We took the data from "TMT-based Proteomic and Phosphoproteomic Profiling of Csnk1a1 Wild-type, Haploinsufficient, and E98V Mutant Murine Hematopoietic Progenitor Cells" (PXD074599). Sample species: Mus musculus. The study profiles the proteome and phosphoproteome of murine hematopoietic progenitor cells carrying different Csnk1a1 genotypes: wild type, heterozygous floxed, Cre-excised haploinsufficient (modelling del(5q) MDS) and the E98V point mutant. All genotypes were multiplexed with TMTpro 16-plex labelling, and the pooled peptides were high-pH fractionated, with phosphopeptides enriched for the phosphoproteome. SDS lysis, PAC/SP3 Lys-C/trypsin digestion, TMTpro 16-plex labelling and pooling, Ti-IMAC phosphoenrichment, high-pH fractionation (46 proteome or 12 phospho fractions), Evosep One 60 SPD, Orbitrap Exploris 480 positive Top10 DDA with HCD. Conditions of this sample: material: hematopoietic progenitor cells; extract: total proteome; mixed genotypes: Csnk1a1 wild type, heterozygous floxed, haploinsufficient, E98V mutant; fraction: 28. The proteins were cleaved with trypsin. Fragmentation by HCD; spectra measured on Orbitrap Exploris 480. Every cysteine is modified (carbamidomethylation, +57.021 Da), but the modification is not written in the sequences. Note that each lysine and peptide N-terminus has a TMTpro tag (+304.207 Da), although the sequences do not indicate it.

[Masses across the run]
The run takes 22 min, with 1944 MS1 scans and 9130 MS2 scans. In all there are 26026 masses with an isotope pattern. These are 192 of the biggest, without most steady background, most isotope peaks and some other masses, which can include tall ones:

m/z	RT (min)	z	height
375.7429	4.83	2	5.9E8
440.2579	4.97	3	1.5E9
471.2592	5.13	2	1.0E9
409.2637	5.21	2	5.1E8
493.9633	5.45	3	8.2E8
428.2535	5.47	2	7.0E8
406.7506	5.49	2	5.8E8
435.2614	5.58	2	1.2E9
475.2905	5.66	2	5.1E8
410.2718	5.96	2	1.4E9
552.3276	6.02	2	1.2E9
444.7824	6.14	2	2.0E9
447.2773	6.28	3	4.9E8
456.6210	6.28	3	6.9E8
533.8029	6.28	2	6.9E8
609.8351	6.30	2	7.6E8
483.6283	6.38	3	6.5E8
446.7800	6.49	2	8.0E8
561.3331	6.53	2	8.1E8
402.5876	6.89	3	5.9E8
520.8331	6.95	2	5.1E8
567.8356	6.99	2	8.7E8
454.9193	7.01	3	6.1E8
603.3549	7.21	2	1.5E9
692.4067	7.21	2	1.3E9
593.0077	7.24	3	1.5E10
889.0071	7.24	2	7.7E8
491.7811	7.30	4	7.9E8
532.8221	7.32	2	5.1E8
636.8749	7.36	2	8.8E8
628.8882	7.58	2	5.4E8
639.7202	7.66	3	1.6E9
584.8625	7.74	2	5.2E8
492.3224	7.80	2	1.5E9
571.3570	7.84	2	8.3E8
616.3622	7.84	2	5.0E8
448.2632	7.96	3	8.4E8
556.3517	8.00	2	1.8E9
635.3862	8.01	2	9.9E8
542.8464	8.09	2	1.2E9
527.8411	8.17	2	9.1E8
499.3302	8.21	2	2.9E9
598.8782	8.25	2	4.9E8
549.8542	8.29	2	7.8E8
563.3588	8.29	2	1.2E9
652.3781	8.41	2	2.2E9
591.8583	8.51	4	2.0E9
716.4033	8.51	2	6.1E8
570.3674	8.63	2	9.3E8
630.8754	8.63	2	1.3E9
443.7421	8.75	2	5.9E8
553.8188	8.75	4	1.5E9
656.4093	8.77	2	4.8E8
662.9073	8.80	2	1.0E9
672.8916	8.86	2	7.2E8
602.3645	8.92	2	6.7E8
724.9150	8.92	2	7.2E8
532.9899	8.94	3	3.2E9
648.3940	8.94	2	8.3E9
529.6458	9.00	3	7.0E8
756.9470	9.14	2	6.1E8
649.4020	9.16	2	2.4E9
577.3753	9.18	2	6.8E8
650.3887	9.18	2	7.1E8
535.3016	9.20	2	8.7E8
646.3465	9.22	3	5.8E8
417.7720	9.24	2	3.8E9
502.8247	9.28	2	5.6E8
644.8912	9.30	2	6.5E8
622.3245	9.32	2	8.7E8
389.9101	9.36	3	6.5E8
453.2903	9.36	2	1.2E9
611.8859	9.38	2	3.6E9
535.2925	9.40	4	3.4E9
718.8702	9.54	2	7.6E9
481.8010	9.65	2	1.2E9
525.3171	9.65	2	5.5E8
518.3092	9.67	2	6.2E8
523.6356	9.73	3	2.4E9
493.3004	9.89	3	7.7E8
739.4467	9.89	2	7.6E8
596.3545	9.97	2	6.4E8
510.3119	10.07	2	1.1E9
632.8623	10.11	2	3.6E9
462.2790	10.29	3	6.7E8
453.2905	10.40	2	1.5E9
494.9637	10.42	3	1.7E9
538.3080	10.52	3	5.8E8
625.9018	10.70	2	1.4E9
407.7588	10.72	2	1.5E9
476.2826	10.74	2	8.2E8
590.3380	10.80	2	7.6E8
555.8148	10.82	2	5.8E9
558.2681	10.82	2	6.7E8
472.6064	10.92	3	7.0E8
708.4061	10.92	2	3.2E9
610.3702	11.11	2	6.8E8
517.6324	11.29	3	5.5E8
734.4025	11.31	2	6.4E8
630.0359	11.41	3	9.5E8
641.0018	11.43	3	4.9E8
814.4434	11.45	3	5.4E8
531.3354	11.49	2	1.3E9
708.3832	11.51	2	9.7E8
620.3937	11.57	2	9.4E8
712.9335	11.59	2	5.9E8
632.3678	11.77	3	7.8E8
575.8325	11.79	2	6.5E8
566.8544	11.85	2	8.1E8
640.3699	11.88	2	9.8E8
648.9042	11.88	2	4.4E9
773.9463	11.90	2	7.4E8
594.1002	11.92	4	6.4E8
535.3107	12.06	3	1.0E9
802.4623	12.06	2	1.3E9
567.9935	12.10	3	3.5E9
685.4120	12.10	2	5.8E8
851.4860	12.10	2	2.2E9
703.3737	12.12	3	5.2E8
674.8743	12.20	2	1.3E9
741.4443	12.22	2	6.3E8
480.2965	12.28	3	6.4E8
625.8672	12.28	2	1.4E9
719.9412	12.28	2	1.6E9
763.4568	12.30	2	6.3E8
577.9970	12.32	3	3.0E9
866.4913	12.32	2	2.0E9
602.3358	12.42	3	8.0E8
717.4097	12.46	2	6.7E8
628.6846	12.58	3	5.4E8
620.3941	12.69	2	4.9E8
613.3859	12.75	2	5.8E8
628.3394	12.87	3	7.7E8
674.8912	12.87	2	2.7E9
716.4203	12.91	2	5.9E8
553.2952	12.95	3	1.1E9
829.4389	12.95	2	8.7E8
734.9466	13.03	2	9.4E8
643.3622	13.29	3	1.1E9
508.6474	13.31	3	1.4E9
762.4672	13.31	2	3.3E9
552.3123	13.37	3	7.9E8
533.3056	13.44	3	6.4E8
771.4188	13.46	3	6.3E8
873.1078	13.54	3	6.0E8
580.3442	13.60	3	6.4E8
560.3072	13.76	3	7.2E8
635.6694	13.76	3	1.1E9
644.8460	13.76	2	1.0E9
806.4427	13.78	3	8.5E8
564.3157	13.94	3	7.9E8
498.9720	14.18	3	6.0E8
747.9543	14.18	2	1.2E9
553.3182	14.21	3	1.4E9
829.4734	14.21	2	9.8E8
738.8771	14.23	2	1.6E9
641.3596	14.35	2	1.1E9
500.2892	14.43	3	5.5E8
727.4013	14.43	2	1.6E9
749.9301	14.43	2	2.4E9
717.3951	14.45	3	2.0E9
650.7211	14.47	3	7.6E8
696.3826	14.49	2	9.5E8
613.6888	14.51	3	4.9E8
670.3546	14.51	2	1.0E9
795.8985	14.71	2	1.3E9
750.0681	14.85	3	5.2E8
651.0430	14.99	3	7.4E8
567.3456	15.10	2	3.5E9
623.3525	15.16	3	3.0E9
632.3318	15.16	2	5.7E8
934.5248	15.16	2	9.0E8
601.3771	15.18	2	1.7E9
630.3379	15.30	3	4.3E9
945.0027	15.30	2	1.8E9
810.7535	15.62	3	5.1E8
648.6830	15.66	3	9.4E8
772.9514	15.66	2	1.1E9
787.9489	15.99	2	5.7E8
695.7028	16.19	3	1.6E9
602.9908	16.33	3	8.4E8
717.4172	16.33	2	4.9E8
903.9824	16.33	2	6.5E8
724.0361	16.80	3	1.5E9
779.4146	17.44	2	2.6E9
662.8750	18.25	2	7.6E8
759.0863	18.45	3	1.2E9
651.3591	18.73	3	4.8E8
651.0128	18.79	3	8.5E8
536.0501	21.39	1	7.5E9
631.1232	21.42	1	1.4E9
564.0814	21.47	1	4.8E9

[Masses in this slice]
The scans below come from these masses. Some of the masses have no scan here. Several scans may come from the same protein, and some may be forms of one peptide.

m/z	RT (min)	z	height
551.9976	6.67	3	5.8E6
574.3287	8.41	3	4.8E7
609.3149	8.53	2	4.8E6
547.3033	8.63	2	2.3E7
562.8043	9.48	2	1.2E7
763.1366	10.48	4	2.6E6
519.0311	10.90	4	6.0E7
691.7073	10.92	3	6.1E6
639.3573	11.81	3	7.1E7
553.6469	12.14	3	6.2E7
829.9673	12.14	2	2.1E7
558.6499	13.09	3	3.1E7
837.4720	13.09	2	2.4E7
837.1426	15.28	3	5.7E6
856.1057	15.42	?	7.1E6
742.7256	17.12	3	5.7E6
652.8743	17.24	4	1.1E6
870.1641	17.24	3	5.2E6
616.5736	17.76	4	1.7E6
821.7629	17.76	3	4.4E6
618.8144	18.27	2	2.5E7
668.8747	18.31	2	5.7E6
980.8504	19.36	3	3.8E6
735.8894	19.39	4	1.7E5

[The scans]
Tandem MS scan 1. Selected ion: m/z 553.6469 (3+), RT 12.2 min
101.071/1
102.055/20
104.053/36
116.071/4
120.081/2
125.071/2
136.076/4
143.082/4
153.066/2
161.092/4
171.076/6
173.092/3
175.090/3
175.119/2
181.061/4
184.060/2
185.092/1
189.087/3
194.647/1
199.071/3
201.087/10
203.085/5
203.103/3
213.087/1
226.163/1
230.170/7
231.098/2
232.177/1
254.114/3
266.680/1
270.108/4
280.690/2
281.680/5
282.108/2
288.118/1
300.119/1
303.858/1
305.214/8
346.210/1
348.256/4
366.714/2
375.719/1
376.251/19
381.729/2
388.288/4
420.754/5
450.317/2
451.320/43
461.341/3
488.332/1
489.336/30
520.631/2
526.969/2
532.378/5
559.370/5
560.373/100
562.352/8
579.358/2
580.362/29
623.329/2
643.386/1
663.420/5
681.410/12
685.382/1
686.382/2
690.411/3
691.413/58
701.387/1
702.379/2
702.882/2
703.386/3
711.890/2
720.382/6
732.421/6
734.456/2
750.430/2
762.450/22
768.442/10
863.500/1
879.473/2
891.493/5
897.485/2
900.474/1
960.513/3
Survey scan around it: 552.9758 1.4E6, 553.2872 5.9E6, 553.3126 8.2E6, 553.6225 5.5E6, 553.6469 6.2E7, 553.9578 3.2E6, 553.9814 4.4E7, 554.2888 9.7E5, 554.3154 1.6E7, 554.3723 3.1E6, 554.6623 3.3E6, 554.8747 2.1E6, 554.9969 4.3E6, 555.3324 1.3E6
Best hit: ALAMAESTEK (very strong, 99%)
Source protein: E3 ubiquitin-protein ligase HUWE1 (Huwe1, Q7TMY8)
Fragment matches:
  451.320 y1 +K
  226.163 y1^2
  580.362 y2 +E
  681.410 y3 +T
  768.442 y4 +S
  897.485 y5 +E
  376.251 b1 +A
  489.336 b2 +L
  560.373 b3 +A
  691.413 b4 +M
  762.450 b5 +A
  891.493 b6 +E
  562.352 y2-H2O
  281.680 y2-H2O^2
  750.430 y4-H2O
  375.719 y4-H2O^2
  879.473 y5-H2O
  960.513 b7-H2O
  348.256 a1
  461.341 a2
  532.378 a3
  663.420 a4
  734.456 a5
  863.500 a6
  161.092 int(ST-CO)
  171.076 int(ST-H2O)
  173.092 int(AE-CO)
  175.090 int(AM-CO)
  189.087 int(ST)
  201.087 int(AE)
  203.085 int(AM)
  203.103 int(TE-CO)
  213.087 int(TE-H2O)
  231.098 int(TE)
  270.108 int(AES-H2O)
  288.118 int(AES)
  102.055 immonium E
  104.053 immonium M
  305.214 intact tag

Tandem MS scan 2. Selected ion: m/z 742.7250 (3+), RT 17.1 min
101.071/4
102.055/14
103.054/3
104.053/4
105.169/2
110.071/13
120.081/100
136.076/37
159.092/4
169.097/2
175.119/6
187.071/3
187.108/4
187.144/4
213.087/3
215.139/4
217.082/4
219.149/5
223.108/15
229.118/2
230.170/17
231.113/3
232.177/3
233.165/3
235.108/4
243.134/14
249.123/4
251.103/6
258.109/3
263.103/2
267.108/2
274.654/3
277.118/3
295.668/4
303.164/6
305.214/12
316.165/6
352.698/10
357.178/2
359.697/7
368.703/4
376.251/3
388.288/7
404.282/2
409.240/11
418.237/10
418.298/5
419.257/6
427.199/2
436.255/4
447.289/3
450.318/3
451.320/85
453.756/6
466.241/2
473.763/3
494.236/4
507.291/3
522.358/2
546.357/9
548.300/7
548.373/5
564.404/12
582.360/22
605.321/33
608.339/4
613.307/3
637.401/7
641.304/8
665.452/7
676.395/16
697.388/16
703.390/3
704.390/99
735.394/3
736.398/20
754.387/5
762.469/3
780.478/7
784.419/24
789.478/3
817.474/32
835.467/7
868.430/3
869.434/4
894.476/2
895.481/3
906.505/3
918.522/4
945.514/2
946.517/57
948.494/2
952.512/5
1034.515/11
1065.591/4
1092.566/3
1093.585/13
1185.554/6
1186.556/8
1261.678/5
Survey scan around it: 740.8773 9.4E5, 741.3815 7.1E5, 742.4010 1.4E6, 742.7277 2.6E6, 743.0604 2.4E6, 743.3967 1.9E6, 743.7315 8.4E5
Best hit: NEGVIEFVSYSDMK (very strong, 99%)
Source protein: Serine/arginine-rich splicing factor 4 (Srsf4, Q8VE97)
Fragment matches:
  451.320 y1 +K
  582.360 y2 +M
  697.388 y3 +D
  784.419 y4 +S
  1034.515 y6 +SY
  419.257 b1 +N
  548.300 b2 +E
  605.321 b3 +G
  704.390 b4 +V
  817.474 b5 +I
  946.517 b6 +E
  1093.585 b7 +F
  1261.678 b9-H2O
  676.395 a4
  789.478 a5
  918.522 a6
  1065.591 a7
  169.097 int(VS-H2O)
  187.071 int(EG)
  187.108 int(VS)
  215.139 int(IE-CO)
  223.108 int(SY-CO)
  243.134 int(IE)
  249.123 int(EF-CO)
  251.103 int(SY)
  277.118 int(EF)
  102.055 immonium E
  104.053 immonium M
  120.081 immonium F
  136.076 immonium Y
  305.214 intact tag

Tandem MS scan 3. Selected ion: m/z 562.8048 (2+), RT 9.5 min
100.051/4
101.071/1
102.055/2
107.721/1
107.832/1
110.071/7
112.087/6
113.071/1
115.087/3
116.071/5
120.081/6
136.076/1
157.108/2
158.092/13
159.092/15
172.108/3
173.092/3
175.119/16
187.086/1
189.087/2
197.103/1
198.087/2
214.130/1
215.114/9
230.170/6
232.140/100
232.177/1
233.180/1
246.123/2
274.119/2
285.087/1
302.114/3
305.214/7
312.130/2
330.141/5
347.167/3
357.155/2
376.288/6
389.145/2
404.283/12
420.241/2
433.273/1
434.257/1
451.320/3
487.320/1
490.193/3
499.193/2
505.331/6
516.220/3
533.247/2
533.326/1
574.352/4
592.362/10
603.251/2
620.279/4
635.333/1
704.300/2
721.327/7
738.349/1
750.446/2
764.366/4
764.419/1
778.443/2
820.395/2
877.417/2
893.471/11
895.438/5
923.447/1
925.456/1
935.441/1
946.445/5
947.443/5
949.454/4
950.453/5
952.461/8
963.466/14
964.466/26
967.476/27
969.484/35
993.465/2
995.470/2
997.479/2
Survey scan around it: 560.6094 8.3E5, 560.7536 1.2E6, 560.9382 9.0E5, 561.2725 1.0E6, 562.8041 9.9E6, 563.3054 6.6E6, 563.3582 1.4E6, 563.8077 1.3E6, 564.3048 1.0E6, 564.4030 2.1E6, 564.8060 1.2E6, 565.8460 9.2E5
Best hit: VTSWDGR (very strong, 99%)
Source protein: 5-cytosine rRNA methyltransferase NSUN4 (Nsun4, Q9CZ57)
Fragment matches:
  175.119 y1 +R
  232.140 y2 +G
  347.167 y3 +D
  533.247 y4 +W
  620.279 y5 +S
  721.327 y6 +T
  404.283 b1 +V
  505.331 b2 +T
  592.362 b3 +S
  778.443 b4 +W
  893.471 b5 +D
  157.108 y1-H2O
  158.092 y1-NH3
  214.130 y2-H2O
  215.114 y2-NH3
  330.141 y3-NH3
  516.220 y4-NH3
  603.251 y5-NH3
  704.300 y6-NH3
  487.320 b2-H2O
  574.352 b3-H2O
  376.288 a1
  750.446 a4
  189.087 int(TS)
  246.123 int(SW-CO)
  274.119 int(SW)
  302.114 int(WD)
  389.145 int(SWD)
  490.193 int(TSWD)
  112.087 immonium R-NH3
  159.092 immonium W
  305.214 intact tag

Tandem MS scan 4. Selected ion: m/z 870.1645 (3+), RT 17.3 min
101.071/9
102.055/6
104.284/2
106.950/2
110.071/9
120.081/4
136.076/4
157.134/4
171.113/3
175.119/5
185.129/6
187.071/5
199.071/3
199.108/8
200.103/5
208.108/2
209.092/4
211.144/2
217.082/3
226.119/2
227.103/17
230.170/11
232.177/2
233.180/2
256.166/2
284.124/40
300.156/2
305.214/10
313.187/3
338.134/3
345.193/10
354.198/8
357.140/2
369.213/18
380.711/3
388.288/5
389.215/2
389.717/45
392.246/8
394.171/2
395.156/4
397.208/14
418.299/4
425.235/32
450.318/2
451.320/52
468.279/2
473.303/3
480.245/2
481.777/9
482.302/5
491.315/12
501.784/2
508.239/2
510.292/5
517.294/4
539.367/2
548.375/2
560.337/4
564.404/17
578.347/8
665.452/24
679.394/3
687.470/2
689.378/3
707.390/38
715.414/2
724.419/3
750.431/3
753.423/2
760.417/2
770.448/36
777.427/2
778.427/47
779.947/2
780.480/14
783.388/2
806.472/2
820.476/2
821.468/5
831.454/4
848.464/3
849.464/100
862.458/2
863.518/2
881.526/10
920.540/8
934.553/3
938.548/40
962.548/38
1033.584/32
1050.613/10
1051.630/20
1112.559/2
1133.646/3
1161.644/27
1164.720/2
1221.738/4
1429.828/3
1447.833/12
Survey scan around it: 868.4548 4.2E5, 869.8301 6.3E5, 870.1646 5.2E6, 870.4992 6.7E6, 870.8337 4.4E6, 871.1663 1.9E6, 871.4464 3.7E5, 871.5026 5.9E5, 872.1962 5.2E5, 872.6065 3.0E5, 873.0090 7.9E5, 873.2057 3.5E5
Best hit: SVSEAALAQPEGLLGTDTLK (very strong, 99%)
Source protein: Hormone-sensitive lipase (Lipe, P54310)
Fragment matches:
  451.320 y1 +K
  564.404 y2 +L
  665.452 y3 +T
  780.480 y4 +D
  881.526 y5 +T
  938.548 y6 +G
  1051.630 y7 +L
  1164.720 y8 +L
  1221.738 y9 +G
  1447.833 y11 +PE
  724.419 y11^2
  392.246 b1 +S
  491.315 b2 +V
  578.347 b3 +S
  707.390 b4 +E
  778.427 b5 +A
  849.464 b6 +A
  962.548 b7 +L
  1033.584 b8 +A
  1161.644 b9 +Q
  863.518 y5-H2O
  920.540 y6-H2O
  1429.828 y11-H2O
  715.414 y11-H2O^2
  473.303 b2-H2O
  560.337 b3-H2O
  689.378 b4-H2O
  760.417 b5-H2O
  831.454 b6-H2O
  679.394 a4
  750.431 a5
  821.468 a6
  934.553 a7
  1133.646 a9
  157.134 int(AL-CO)
  171.113 int(GL)
  185.129 int(AL)
  187.071 int(EG)
  199.071 int(SE-H2O)
  199.108 int(PE-CO)
  200.103 int(AQ)
  209.092 int(PE-H2O)
  217.082 int(SE)
  226.119 int(QP)
  227.103 int(PE)
  256.166 int(AAL)
  284.124 int(PEG)
  300.156 int(EGL)
  313.187 int(LAQ)
  397.208 int(PEGL)
  510.292 int(PEGLL)
  101.071 immonium Q
  102.055 immonium E
  305.214 intact tag

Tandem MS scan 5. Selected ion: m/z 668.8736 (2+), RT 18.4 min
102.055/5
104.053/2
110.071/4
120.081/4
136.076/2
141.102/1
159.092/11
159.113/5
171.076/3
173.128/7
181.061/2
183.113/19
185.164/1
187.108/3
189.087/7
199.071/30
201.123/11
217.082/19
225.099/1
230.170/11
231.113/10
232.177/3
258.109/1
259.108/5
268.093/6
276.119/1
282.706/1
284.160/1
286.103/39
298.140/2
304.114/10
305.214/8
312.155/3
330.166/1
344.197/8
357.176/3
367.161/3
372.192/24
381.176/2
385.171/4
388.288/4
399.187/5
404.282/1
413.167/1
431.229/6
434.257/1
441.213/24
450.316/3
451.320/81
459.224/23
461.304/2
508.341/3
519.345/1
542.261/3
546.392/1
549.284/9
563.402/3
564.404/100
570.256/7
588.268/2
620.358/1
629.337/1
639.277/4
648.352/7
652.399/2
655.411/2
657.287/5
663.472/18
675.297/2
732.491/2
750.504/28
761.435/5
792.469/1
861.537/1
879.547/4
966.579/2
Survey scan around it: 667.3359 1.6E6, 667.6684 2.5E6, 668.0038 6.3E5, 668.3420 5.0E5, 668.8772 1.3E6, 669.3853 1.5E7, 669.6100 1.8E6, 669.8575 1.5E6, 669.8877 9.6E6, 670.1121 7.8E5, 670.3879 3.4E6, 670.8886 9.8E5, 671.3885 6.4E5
Best hit: no confident match

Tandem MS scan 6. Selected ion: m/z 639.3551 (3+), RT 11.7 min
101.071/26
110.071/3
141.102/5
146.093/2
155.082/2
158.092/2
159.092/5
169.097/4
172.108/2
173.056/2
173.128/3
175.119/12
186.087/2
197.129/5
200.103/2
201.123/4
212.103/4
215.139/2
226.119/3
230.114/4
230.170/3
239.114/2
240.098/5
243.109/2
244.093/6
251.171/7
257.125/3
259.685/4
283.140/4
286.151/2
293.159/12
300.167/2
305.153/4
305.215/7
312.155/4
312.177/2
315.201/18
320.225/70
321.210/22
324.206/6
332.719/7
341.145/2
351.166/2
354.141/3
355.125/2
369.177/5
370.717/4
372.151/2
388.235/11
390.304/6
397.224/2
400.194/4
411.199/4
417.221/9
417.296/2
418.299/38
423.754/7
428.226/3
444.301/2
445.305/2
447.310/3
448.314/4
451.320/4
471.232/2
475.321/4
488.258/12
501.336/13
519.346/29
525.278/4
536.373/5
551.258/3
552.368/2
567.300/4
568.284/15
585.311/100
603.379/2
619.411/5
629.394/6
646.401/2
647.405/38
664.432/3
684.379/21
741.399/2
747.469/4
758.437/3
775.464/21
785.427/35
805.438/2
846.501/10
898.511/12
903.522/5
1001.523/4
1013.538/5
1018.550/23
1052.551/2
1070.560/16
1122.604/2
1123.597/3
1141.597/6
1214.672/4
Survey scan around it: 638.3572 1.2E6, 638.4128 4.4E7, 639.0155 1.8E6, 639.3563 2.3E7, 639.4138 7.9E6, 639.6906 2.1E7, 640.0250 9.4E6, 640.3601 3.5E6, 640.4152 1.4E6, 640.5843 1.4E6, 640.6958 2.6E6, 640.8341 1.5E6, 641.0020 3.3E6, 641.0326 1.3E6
Best hit: LTQQAGDLTVPAGGQR (very strong, 99%)
Source protein: Arfaptin-1 (Arfip1, G5E8V9)
Fragment matches:
  175.119 y1 +R
  417.221 y4 +GGQ
  488.258 y5 +A
  585.311 y6 +P
  293.159 y6^2
  684.379 y7 +V
  785.427 y8 +T
  898.511 y9 +L
  1013.538 y10 +D
  1070.560 y11 +G
  1141.597 y12 +A
  418.299 b1 +L
  519.346 b2 +T
  647.405 b3 +Q
  775.464 b4 +Q
  846.501 b5 +A
  903.522 b6 +G
  1018.550 b7 +D
  158.092 y1-NH3
  286.151 y2-NH3
  400.194 y4-NH3
  471.232 y5-NH3
  568.284 y6-NH3
  1052.551 y11-H2O
  501.336 b2-H2O
  629.394 b3-H2O
  758.437 b4-NH3
  1001.523 b7-NH3
  1214.672 b9-H2O
  390.304 a1
  619.411 a3
  747.469 a4
  141.102 int(PA-CO)
  169.097 int(PA)
  172.108 int(QA-CO)
  173.056 int(GD)
  173.128 int(TV-CO)
  186.087 int(GQ)
  197.129 int(VP)
  200.103 int(QA)
  201.123 int(TV)
  212.103 int(TQ-H2O)
  215.139 int(LT)
  226.119 int(PAG)
  230.114 int(TQ)
  243.109 int(GGQ)
  244.093 int(AGD)
  257.125 int(QQ)
  283.140 int(PAGG)
  372.151 int(QAGD)
  411.199 int(PAGGQ)
  101.071 immonium Q
  305.215 intact tag

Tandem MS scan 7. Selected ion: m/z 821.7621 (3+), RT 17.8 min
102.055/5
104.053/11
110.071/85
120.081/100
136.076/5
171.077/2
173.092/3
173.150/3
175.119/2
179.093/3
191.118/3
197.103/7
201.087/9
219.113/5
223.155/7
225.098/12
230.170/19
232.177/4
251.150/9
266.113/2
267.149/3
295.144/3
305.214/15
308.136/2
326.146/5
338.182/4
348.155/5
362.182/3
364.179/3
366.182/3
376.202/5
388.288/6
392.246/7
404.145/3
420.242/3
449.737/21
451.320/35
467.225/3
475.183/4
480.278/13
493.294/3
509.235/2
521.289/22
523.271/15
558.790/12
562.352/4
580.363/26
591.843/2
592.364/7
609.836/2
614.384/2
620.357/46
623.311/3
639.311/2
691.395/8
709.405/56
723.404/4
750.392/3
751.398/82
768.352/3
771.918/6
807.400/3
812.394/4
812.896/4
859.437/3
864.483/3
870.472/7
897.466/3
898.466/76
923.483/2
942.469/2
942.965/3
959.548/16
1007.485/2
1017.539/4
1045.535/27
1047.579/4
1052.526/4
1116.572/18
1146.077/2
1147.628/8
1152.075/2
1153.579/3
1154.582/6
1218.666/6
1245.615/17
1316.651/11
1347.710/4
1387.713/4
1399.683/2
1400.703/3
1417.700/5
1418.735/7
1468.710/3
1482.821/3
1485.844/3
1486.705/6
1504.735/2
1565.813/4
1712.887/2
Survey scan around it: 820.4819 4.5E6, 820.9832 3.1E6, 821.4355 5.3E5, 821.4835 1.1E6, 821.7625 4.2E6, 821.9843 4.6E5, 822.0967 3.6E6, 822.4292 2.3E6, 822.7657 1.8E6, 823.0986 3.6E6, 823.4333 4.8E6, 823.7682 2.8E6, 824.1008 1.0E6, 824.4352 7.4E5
Best hit: SEVMFFAEATSHLEEK (very strong, 99%)
Source protein: WD repeat-containing protein 3 (Wdr3, Q8BHB4)
Fragment matches:
  451.320 y1 +K
  580.363 y2 +E
  709.405 y3 +E
  959.548 y5 +HL
  480.278 y5^2
  1147.628 y7 +TS
  1218.666 y8 +A
  609.836 y8^2
  1347.710 y9 +E
  1418.735 y10 +A
  1565.813 y11 +F
  1712.887 y12 +F
  392.246 b1 +S
  521.289 b2 +E
  620.357 b3 +V
  751.398 b4 +M
  898.466 b5 +F
  1045.535 b6 +F
  1116.572 b7 +A
  1245.615 b8 +E
  1316.651 b9 +A
  1417.700 b10 +T
  1504.735 b11 +S
  942.469 b14^2 +HLE
  562.352 y2-H2O
  691.395 y3-H2O
  1399.683 b10-H2O
  812.394 b12-H2O^2
  493.294 a2
  592.364 a3
  723.404 a4
  870.472 a5
  1017.539 a6
  173.092 int(AT)
  191.118 int(FA-CO)
  197.103 int(SH-CO)
  201.087 int(AE)
  219.113 int(FA)
  223.155 int(HL-CO)
  225.098 int(SH)
  251.150 int(HL)
  267.149 int(FF-CO)
  295.144 int(FF)
  308.136 int(TSH-H2O)
  326.146 int(TSH)
  338.182 int(SHL)
  348.155 int(FAE)
  366.182 int(FFA)
  467.225 int(SHLE)
  509.235 int(HLEE)
  102.055 immonium E
  104.053 immonium M
  110.071 immonium H
  120.081 immonium F
  305.214 intact tag
  812.896 b12-H2O^2+i
  942.965 b14^2+i

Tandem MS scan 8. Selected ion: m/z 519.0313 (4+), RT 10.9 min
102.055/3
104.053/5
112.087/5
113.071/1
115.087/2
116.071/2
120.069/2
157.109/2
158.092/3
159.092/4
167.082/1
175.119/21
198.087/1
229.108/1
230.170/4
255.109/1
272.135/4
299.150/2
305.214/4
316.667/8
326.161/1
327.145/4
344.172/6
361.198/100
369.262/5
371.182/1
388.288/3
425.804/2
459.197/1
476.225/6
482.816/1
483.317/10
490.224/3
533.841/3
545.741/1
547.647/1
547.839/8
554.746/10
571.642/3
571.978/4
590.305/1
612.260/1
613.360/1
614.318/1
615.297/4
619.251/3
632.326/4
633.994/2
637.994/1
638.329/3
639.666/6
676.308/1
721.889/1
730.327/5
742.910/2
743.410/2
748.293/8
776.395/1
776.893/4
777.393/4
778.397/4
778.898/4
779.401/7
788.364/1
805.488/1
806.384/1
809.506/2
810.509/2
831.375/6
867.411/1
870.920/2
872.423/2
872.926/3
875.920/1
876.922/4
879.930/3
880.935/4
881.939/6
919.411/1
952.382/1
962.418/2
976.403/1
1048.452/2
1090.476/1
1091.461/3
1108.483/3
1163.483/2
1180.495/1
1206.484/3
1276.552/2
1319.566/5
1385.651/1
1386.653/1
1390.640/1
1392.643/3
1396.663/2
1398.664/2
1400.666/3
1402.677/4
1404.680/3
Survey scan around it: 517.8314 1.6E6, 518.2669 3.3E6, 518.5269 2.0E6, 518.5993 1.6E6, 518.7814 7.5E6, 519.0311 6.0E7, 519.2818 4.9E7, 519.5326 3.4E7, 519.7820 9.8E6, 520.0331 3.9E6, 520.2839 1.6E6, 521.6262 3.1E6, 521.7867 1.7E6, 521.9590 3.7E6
Best hit: KLDEMTDRDWR (very strong, 99%)
Source protein: Probable ATP-dependent RNA helicase DDX23 (Ddx23, D3Z0M9)
Fragment matches:
  175.119 y1 +R
  361.198 y2 +W
  476.225 y3 +D
  632.326 y4 +R
  316.667 y4^2
  490.224 y7^2 +MTD
  1108.483 y8 +E
  554.746 y8^2
  612.260 y9^2 +D
  369.262 b1^2 +K
  425.804 b2^2 +L
  483.317 b3^2 +D
  547.839 b4^2 +E
  613.360 b5^2 +M
  571.642 b9^3
  157.109 y1-H2O
  158.092 y1-NH3
  344.172 y2-NH3
  459.197 y3-NH3
  614.318 y4-H2O
  615.297 y4-NH3
  730.327 y5-NH3
  831.375 y6-NH3
  962.418 y7-NH3
  1090.476 y8-H2O
  1091.461 y8-NH3
  545.741 y8-H2O^2
  1206.484 y9-NH3
  1319.566 y10-NH3
  272.135 int(DR)
  102.055 immonium E
  104.053 immonium M
  112.087 immonium R-NH3
  159.092 immonium W
  305.214 intact tag
  571.978 b9^3+i

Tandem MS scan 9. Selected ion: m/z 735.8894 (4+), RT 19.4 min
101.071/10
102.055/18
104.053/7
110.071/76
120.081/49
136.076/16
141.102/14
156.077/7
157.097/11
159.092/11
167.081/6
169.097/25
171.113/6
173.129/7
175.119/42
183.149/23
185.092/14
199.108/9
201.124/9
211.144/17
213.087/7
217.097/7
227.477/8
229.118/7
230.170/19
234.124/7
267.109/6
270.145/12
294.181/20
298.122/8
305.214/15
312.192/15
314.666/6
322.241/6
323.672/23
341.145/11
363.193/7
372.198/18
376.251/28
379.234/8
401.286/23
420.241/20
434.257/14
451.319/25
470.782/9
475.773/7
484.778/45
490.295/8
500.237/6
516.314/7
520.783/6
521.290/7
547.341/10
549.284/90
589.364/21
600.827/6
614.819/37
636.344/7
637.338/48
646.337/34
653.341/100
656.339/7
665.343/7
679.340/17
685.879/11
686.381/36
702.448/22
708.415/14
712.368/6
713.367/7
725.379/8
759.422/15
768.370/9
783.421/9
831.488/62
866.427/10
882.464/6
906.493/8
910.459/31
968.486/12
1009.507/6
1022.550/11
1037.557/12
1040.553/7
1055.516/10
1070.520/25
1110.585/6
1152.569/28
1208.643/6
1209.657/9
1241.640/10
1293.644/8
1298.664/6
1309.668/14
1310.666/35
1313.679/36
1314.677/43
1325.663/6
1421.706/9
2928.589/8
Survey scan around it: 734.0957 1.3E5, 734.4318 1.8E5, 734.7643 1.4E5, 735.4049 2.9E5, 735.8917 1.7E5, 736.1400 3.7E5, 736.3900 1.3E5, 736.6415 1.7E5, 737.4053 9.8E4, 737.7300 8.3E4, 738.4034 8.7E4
Best hit: DEPPPLSPAPLTPATPSSLDPFFSR (very strong, 99%)
Source protein: E3 ubiquitin-protein ligase HUWE1 (Huwe1, Q7TMY8)
Fragment matches:
  175.119 y1 +R
  653.341 y5
  768.370 y6 +D
  968.486 y8 +SL
  1055.516 y9 +S
  1152.569 y10 +P
  1421.706 y13 +PAT
  420.241 b1 +D
  549.284 b2 +E
  646.337 b3 +P
  1040.553 b7
  1208.643 b9 +PA
  725.379 b4-H2O
  1022.550 b7-H2O
  521.290 a2
  270.145 int(TPA)
  294.181 int(PLT-H2O)
  312.192 int(PLT)
  379.234 int(PAPL)
  500.237 int(PSSLD)
  102.055 immonium E
  120.081 immonium F
  305.214 intact tag

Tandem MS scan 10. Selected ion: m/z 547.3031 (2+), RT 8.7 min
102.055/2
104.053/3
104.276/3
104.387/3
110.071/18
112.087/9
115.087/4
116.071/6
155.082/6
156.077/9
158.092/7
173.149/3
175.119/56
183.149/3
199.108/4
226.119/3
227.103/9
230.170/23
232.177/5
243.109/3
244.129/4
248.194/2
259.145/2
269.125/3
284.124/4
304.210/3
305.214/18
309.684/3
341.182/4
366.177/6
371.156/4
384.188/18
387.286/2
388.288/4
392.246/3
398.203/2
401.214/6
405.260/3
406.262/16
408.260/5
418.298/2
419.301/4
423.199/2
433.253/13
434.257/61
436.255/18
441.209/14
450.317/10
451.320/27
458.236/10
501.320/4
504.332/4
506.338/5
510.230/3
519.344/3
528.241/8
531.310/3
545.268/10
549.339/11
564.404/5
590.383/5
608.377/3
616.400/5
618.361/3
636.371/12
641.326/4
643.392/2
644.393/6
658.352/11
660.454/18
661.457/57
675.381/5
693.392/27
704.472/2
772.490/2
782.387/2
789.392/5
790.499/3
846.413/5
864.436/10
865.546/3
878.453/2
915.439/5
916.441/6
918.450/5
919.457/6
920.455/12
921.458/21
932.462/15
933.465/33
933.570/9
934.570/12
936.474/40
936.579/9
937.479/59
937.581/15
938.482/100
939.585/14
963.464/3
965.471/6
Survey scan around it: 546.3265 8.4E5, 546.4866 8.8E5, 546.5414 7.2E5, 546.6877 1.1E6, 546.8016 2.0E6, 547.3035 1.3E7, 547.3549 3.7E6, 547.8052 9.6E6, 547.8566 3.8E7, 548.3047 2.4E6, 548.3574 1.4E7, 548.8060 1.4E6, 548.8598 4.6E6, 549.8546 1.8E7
Best hit: MLSGPER (strong, 95%)
Source protein: AT-rich interactive domain-containing protein 3A (Arid3a, Q62431)
Fragment matches:
  175.119 y1 +R
  401.214 y3 +PE
  458.236 y4 +G
  545.268 y5 +S
  658.352 y6 +L
  436.255 b1 +M
  549.339 b2 +L
  636.371 b3 +S
  693.392 b4 +G
  158.092 y1-NH3
  384.188 y3-NH3
  441.209 y4-NH3
  528.241 y5-NH3
  641.326 y6-NH3
  618.361 b3-H2O
  675.381 b4-H2O
  408.260 a1
  608.377 a3
  284.124 int(GPE)
  371.156 int(SGPE)
  102.055 immonium E
  104.053 immonium M
  112.087 immonium R-NH3
  305.214 intact tag

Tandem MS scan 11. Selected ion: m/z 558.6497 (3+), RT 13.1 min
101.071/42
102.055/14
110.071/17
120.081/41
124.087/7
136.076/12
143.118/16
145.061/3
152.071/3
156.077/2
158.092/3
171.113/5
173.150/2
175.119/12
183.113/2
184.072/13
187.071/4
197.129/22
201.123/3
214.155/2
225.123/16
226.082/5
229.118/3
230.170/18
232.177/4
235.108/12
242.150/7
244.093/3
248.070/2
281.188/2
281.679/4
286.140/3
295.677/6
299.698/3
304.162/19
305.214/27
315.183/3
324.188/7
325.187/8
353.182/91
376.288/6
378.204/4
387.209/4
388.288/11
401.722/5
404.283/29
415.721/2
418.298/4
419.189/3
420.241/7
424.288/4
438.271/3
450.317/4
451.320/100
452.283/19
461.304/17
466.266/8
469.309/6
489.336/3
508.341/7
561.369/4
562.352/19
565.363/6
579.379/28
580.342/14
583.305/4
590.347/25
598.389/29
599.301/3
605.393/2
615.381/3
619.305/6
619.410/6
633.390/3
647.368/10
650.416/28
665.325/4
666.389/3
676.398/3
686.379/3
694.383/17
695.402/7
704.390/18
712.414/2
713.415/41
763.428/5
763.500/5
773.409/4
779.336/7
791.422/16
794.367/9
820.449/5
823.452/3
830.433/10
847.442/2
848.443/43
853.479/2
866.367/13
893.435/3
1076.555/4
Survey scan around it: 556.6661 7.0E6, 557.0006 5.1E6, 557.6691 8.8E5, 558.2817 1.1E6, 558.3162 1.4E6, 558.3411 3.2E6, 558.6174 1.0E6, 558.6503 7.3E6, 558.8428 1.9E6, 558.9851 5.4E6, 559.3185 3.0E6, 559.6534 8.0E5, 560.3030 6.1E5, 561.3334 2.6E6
Best hit: VGEGGSGIDFK (very strong, 99%)
Source protein: E3 ubiquitin-protein ligase HUWE1 (Huwe1, Q7TMY8)
Fragment matches:
  451.320 y1 +K
  598.389 y2 +F
  299.698 y2^2
  713.415 y3 +D
  404.283 b1 +V
  461.304 b2 +G
  590.347 b3 +E
  647.368 b4 +G
  704.390 b5 +G
  791.422 b6 +S
  848.443 b7 +G
  1076.555 b9 +ID
  695.402 y3-H2O
  686.379 b5-H2O
  773.409 b6-H2O
  830.433 b7-H2O
  376.288 a1
  562.352 a3
  676.398 a5
  763.428 a6
  820.449 a7
  226.082 int(GEG-H2O)
  244.093 int(GEG)
  286.140 int(GID)
  102.055 immonium E
  120.081 immonium F
  305.214 intact tag

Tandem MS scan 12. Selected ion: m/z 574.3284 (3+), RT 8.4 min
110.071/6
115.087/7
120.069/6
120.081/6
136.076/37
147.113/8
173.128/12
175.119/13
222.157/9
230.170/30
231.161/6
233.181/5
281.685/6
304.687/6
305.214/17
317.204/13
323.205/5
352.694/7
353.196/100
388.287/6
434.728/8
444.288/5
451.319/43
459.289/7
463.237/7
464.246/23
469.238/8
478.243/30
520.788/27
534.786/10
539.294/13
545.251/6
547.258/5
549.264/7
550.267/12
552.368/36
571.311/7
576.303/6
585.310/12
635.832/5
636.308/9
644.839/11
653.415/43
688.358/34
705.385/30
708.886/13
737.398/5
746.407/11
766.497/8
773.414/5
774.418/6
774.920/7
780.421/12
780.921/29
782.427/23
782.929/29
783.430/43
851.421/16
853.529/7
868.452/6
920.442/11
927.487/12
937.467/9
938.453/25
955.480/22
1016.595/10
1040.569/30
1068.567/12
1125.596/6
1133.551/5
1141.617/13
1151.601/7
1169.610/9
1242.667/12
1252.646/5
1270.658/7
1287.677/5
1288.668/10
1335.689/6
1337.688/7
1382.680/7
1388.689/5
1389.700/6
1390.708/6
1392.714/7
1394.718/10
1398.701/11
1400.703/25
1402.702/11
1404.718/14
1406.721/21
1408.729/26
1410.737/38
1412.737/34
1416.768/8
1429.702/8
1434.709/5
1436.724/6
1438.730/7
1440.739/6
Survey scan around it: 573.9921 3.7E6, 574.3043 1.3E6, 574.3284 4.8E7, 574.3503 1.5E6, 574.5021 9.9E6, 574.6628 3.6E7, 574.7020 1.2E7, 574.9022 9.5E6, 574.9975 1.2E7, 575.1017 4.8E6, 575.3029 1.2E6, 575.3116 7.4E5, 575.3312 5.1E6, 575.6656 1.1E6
Best hit: REDYSITTK (very strong, 99%)
Source protein: Probable ATP-dependent RNA helicase DDX23 (Ddx23, D3Z0M9)
Fragment matches:
  451.319 y1 +K
  552.368 y2 +T
  653.415 y3 +T
  766.497 y4 +I
  853.529 y5 +S
  1016.595 y6 +Y
  231.161 b1^2 +R
  705.385 b3 +ED
  353.196 b3^2
  868.452 b4 +Y
  434.728 b4^2
  955.480 b5 +S
  478.243 b5^2
  1068.567 b6 +I
  534.786 b6^2
  1169.610 b7 +T
  585.310 b7^2
  1270.658 b8 +T
  635.832 b8^2
  688.358 b3-NH3
  851.421 b4-NH3
  937.467 b5-H2O
  938.453 b5-NH3
  469.238 b5-H2O^2
  1151.601 b7-H2O
  576.303 b7-H2O^2
  1252.646 b8-H2O
  927.487 a5
  1040.569 a6
  1141.617 a7
  1242.667 a8
  136.076 immonium Y
  305.214 intact tag

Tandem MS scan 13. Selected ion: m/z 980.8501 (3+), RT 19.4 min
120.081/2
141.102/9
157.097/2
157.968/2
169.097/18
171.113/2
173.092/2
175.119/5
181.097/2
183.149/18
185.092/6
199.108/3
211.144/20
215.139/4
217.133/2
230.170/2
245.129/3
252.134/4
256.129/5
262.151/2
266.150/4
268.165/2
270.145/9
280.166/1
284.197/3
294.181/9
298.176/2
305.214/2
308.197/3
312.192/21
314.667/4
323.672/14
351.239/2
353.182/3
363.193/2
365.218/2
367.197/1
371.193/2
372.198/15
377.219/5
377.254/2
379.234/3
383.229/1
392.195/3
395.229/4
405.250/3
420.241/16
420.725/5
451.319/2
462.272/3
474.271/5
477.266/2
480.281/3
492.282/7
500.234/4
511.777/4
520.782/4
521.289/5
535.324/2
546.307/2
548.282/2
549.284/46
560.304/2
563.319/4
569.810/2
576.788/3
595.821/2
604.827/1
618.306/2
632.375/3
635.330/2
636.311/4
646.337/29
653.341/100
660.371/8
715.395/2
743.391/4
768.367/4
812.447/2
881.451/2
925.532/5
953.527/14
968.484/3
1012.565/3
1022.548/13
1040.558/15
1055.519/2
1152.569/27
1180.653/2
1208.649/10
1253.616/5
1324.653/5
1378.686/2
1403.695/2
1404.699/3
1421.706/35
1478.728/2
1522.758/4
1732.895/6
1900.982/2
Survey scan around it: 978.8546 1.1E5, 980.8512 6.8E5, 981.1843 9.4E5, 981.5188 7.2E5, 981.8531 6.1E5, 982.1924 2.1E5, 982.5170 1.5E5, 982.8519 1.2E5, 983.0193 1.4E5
The same neutral mass as scan 9, in a different charge state and at about the same time. Recurring here: that scan's b9, y1, y5, y6, y8, y9, y10 and y13.
Best hit: DEPPPLSPAPLTPATPSSLDPFFSR (very strong, 99%)
Source protein: E3 ubiquitin-protein ligase HUWE1 (Huwe1, Q7TMY8)
Fragment matches:
  175.119 y1 +R
  262.151 y2 +S
  653.341 y5 +PFF
  768.367 y6 +D
  881.451 y7 +L
  968.484 y8 +S
  1055.519 y9 +S
  1152.569 y10 +P
  576.788 y10^2
  1253.616 y11 +T
  1324.653 y12 +A
  1421.706 y13 +P
  1522.758 y14 +T
  1732.895 y16 +PL
  1900.982 y18 +PA
  420.241 b1 +D
  549.284 b2 +E
  646.337 b3 +P
  743.391 b4 +P
  953.527 b6 +PL
  1040.558 b7 +S
  1208.649 b9 +PA
  392.195 y3-NH3
  635.330 y5-H2O
  636.311 y5-NH3
  618.306 y11-H2O^2
  1403.695 y13-H2O
  1022.548 b7-H2O
  521.289 a2
  715.395 a4
  925.532 a6
  1012.565 a7
  1180.653 a9
  141.102 int(PA-CO)
  157.097 int(SP-CO)
  169.097 int(PA)
  171.113 int(TP-CO)
  173.092 int(AT)
  181.097 int(TP-H2O)
  183.149 int(PL-CO)
  185.092 int(SP)
  199.108 int(TP)
  211.144 int(PL)
  215.139 int(LT)
  217.133 int(PF-CO)
  245.129 int(PF)
  252.134 int(TPA-H2O)
  256.129 int(SPA)
  266.150 int(PAP)
  270.145 int(TPA)
  280.166 int(PLS-H2O)
  294.181 int(PLT-H2O)
  298.176 int(PLS)
  308.197 int(PPL)
  312.192 int(PLT)
  353.182 int(SPAP)
  367.197 int(PATP)
  371.193 int(TPAT)
  379.234 int(PAPL)
  383.229 int(APLT)
  395.229 int(PPLS)
  405.250 int(PPPL)
  480.281 int(PAPLT)
  492.282 int(PPPLS)
  500.234 int(PSSLD)
  563.319 int(PPLSPA)
  120.081 immonium F
  305.214 intact tag
  1404.699 y13-H2O+i

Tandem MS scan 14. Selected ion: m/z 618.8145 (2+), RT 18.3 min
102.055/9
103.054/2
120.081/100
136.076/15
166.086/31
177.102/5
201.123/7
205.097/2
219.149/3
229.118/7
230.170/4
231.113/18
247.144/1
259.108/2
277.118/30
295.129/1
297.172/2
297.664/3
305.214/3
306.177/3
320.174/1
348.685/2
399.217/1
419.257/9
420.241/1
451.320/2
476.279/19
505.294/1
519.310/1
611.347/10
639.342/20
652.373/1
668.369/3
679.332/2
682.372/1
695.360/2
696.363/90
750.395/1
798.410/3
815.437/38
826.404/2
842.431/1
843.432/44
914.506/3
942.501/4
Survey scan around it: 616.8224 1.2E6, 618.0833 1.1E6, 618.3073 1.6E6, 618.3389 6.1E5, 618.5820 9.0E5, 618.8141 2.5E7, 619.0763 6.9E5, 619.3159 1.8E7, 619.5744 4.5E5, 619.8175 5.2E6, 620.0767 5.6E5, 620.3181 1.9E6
Best hit: NGYGFVEF (very strong, 99%)
Source protein: Serine/arginine-rich splicing factor 4 (Srsf4, Q8VE97) (or a close relative)
Fragment matches:
  166.086 y1 +F
  295.129 y2 +E
  419.257 b1 +N
  476.279 b2 +G
  639.342 b3 +Y
  696.363 b4 +G
  843.432 b5 +F
  942.501 b6 +V
  277.118 y2-H2O
  679.332 b4-NH3
  826.404 b5-NH3
  611.347 a3
  668.369 a4
  815.437 a5
  914.506 a6
  177.102 int(GF-CO)
  201.123 int(VE-CO)
  205.097 int(GF)
  219.149 int(FV-CO)
  229.118 int(VE)
  247.144 int(FV)
  102.055 immonium E
  120.081 immonium F
  136.076 immonium Y
  305.214 intact tag

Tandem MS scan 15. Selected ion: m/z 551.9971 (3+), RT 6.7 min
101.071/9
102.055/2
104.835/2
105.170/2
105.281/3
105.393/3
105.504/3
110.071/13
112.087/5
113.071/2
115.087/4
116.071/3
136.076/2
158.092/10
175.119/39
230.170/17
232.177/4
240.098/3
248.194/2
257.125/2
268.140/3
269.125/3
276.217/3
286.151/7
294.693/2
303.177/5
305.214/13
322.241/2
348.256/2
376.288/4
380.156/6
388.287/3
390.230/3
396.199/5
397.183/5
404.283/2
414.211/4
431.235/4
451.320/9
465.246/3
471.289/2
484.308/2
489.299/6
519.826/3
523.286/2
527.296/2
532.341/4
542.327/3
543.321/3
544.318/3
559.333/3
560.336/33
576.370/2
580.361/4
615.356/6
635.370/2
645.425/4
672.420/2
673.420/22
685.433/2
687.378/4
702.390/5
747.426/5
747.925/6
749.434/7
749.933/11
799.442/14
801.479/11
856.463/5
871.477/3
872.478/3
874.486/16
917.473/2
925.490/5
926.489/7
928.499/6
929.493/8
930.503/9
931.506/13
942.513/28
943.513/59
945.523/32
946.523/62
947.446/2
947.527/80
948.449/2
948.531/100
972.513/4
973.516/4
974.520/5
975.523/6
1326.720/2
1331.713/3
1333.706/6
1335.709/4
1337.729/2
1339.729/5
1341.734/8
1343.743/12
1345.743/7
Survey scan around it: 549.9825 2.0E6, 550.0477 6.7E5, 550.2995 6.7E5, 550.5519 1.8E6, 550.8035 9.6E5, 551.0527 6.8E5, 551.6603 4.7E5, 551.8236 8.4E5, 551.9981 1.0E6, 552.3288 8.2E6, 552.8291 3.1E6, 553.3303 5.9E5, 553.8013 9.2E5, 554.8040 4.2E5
Best hit: KTEAIAQER (weak, 55%) / anything else (weak, 45%)
Source protein: Kinesin-like protein KIF13A (Kif13a, Q9EQW7), if the peptide is right
Fragment matches:
  175.119 y1 +R
  687.378 y6
  917.473 y8 +TE
  484.308 b3^2 +KTE
  519.826 b4^2 +A
  576.370 b5^2 +I
  158.092 y1-NH3
  286.151 y2-H2O
  414.211 y3-H2O
  101.071 immonium Q
  102.055 immonium E
  112.087 immonium R-NH3
  305.214 intact tag

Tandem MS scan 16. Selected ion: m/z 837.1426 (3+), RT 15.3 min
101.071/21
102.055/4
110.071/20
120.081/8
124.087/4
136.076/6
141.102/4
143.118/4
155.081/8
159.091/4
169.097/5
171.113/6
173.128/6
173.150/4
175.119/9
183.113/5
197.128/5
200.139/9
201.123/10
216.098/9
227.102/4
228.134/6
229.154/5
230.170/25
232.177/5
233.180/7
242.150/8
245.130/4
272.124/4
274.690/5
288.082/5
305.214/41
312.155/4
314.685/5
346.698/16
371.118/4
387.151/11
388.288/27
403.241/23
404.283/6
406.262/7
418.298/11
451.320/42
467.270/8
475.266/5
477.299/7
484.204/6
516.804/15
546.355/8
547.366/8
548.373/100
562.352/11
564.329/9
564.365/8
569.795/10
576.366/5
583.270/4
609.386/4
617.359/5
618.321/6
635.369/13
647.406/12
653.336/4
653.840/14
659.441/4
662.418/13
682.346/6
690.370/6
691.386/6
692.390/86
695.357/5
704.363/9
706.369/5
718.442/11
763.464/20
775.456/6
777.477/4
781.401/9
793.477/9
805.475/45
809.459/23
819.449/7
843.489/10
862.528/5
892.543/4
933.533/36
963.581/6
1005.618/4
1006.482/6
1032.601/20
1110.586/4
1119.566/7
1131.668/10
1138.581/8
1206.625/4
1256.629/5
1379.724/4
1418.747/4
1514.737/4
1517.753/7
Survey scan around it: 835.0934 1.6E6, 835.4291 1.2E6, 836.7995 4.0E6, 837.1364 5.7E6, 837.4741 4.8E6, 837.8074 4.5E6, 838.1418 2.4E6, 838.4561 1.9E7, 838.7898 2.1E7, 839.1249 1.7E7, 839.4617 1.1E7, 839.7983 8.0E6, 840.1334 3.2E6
Best hit: SLAAAGSGTDAQVALVNEVK (moderate, 70%) / anything else (very weak, 30%)
Source protein: E3 ubiquitin-protein ligase HUWE1 (Huwe1, Q7TMY8), if the peptide is right
Fragment matches:
  451.320 y1 +K
  793.477 y4 +NEV
  892.543 y5 +V
  1005.618 y6 +L
  576.366 b3 +SLA
  647.406 b4 +A
  718.442 b5 +A
  775.456 b6 +G
  1206.625 b11
  548.373 a3
  101.071 immonium Q
  102.055 immonium E
  305.214 intact tag

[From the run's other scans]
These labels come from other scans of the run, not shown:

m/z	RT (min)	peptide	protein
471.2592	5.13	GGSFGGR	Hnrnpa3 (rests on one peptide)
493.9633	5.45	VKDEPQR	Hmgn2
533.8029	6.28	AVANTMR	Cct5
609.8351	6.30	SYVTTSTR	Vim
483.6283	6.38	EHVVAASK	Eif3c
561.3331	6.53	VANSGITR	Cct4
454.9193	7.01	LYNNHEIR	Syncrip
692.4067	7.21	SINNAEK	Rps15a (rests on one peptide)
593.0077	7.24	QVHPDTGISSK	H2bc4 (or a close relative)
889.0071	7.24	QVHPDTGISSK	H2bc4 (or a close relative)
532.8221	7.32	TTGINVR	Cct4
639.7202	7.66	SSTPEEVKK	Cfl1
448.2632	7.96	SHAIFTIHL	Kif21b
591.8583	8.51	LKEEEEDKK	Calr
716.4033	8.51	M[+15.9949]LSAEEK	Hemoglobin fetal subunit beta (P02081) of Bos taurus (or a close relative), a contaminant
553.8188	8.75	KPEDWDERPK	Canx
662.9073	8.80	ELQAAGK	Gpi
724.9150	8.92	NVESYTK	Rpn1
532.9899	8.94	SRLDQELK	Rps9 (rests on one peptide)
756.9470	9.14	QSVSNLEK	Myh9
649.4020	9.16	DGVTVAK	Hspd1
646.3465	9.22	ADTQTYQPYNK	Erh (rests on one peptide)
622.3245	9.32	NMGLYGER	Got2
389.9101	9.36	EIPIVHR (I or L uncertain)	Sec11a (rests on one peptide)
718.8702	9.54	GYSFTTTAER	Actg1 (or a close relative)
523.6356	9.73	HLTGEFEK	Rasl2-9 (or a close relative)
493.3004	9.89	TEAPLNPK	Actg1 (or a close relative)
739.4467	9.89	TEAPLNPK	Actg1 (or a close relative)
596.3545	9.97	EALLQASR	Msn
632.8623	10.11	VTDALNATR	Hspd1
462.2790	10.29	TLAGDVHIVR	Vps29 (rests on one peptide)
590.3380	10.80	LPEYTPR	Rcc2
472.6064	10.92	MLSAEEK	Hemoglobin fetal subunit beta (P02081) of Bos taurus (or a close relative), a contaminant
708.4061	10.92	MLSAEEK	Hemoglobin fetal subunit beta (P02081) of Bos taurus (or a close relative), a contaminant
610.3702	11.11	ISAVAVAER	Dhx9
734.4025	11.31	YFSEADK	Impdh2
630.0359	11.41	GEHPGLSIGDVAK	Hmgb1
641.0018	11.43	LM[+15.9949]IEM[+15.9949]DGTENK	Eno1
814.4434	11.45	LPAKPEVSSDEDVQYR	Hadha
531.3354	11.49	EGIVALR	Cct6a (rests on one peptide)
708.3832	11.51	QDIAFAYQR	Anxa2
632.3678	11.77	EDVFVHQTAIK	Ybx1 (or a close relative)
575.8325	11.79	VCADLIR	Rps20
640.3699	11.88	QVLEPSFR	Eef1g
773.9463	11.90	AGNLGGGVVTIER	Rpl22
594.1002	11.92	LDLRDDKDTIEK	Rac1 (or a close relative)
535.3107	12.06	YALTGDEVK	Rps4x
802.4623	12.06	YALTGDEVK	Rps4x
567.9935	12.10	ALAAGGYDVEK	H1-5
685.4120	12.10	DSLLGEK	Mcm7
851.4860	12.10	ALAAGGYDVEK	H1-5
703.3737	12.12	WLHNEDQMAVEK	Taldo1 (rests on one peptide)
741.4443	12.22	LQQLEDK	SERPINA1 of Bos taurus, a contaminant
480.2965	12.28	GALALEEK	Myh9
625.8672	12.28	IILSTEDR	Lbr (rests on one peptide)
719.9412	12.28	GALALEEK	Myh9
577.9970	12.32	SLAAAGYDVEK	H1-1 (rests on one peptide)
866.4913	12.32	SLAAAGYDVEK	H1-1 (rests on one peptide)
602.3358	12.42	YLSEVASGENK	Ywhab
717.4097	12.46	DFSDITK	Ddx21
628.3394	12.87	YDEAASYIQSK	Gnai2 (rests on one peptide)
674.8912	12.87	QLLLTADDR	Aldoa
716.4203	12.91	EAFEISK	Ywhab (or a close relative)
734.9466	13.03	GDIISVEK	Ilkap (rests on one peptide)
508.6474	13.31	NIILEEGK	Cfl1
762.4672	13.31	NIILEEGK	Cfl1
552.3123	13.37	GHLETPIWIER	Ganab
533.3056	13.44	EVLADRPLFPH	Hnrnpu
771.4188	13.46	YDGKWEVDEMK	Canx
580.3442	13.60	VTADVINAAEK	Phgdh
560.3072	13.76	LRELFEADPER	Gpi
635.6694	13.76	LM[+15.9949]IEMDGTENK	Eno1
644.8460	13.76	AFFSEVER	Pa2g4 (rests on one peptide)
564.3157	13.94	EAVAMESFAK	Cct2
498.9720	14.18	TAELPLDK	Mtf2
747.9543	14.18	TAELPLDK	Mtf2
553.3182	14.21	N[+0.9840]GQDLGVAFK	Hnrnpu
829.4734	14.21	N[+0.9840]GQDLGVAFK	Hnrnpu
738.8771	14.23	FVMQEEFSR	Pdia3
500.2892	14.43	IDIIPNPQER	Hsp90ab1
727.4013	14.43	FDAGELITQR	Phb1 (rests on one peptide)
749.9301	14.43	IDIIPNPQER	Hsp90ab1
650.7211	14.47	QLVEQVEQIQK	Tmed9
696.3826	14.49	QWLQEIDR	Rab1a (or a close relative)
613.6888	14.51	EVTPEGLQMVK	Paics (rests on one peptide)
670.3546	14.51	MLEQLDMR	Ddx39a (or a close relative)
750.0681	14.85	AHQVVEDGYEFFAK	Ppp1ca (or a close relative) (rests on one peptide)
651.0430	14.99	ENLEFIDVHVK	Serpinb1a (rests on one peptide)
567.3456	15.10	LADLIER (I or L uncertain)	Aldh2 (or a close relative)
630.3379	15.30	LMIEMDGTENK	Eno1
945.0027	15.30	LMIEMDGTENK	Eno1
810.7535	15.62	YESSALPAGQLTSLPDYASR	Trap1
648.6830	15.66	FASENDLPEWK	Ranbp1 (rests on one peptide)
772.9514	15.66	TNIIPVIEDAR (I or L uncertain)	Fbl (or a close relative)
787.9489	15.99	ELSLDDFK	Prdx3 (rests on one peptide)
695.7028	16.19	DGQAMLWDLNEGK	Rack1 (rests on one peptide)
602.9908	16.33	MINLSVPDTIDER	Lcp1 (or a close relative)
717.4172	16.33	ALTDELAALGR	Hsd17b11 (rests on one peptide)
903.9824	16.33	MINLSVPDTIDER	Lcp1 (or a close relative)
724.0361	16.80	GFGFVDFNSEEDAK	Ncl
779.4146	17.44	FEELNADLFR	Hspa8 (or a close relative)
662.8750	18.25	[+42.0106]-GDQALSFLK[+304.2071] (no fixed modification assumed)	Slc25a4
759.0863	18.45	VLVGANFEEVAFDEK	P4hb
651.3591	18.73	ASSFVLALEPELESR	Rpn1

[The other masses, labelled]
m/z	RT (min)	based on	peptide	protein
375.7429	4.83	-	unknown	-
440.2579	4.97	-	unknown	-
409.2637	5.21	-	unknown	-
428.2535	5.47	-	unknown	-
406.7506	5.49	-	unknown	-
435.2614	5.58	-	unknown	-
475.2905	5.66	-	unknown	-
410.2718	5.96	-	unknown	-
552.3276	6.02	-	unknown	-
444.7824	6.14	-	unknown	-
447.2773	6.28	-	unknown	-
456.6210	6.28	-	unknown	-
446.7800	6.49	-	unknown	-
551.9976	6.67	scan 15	KTEAIAQER (uncertain)	Kif13a, if the peptide is right
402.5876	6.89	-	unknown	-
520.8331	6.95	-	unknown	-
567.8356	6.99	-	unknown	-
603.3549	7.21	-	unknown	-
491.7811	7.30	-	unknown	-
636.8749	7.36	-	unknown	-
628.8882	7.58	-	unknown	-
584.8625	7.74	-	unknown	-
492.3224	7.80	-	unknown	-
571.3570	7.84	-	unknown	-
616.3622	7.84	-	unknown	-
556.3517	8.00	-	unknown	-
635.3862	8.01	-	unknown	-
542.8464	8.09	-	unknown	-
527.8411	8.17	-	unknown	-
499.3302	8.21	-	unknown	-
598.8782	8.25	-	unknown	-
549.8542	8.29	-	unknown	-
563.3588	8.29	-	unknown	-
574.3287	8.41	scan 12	REDYSITTK	Ddx23
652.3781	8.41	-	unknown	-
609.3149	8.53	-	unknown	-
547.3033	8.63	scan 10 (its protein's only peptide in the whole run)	MLSGPER	Arid3a (rests on one peptide)
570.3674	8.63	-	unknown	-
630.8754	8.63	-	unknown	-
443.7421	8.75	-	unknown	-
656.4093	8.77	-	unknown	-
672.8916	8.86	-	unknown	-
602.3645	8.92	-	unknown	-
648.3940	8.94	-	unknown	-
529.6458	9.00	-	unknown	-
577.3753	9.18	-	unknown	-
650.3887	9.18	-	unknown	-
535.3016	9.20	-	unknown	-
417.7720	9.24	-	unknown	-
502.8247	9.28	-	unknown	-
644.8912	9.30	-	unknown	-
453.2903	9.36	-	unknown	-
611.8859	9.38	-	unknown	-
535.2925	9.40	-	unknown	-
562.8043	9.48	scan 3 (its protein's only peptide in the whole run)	VTSWDGR	Nsun4 (rests on one peptide)
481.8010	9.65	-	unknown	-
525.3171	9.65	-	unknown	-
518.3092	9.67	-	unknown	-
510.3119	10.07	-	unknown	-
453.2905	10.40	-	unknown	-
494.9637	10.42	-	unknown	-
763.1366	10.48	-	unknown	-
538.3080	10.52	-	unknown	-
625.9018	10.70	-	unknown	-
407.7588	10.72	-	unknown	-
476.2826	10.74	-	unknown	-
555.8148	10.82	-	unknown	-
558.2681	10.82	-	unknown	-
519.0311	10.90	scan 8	KLDEMTDRDWR	Ddx23
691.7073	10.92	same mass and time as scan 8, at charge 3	KLDEMTDRDWR	Ddx23
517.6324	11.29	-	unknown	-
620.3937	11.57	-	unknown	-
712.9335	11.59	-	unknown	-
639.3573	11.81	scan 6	LTQQAGDLTVPAGGQR	Arfip1
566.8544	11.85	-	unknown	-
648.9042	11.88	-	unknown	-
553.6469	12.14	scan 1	ALAMAESTEK	Huwe1
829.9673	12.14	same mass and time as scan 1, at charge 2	ALAMAESTEK	Huwe1
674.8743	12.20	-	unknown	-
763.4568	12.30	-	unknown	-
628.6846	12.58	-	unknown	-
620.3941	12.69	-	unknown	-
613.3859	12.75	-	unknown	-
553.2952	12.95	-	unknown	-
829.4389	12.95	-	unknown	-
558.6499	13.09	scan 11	VGEGGSGIDFK	Huwe1
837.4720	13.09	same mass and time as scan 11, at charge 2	VGEGGSGIDFK	Huwe1
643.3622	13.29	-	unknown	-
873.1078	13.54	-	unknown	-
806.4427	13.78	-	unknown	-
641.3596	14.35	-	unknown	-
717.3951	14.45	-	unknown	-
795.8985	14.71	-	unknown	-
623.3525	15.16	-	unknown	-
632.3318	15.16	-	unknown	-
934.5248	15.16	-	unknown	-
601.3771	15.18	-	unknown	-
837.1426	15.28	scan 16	SLAAAGSGTDAQVALVNEVK (uncertain)	Huwe1, if the peptide is right
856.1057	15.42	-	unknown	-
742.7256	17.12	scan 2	NEGVIEFVSYSDMK	Srsf4
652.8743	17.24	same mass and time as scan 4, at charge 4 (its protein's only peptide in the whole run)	SVSEAALAQPEGLLGTDTLK	Lipe (rests on one peptide)
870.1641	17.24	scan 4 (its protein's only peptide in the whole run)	SVSEAALAQPEGLLGTDTLK	Lipe (rests on one peptide)
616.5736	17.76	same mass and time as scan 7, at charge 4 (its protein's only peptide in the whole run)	SEVMFFAEATSHLEEK	Wdr3 (rests on one peptide)
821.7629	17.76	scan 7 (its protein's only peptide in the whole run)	SEVMFFAEATSHLEEK	Wdr3 (rests on one peptide)
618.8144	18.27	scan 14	NGYGFVEF	Srsf4 (or a close relative)
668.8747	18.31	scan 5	unknown	-
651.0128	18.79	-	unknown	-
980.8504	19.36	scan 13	DEPPPLSPAPLTPATPSSLDPFFSR	Huwe1
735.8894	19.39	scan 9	DEPPPLSPAPLTPATPSSLDPFFSR	Huwe1
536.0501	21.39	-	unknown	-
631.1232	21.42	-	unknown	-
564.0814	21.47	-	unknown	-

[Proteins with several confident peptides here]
- Scans 1, 9, 11 and 13: 3 peptides of E3 ubiquitin-protein ligase HUWE1 (Huwe1, Q7TMY8). These scans cover residues 2163-2172, 3561-3571 and 3916-3940 of its 4377 residues. Scan 16 may belong here too.
- Scans 2 and 14: 2 peptides of Serine/arginine-rich splicing factor 4 (Srsf4, Q8VE97). These scans cover residues 35-42 and 141-154 of its 489 residues. 1 of the peptides could also come from a close relative.
- Scans 8 and 12: 2 peptides of Probable ATP-dependent RNA helicase DDX23 (Ddx23, D3Z0M9). These scans cover residues 360-370 and 373-381 of its 819 residues.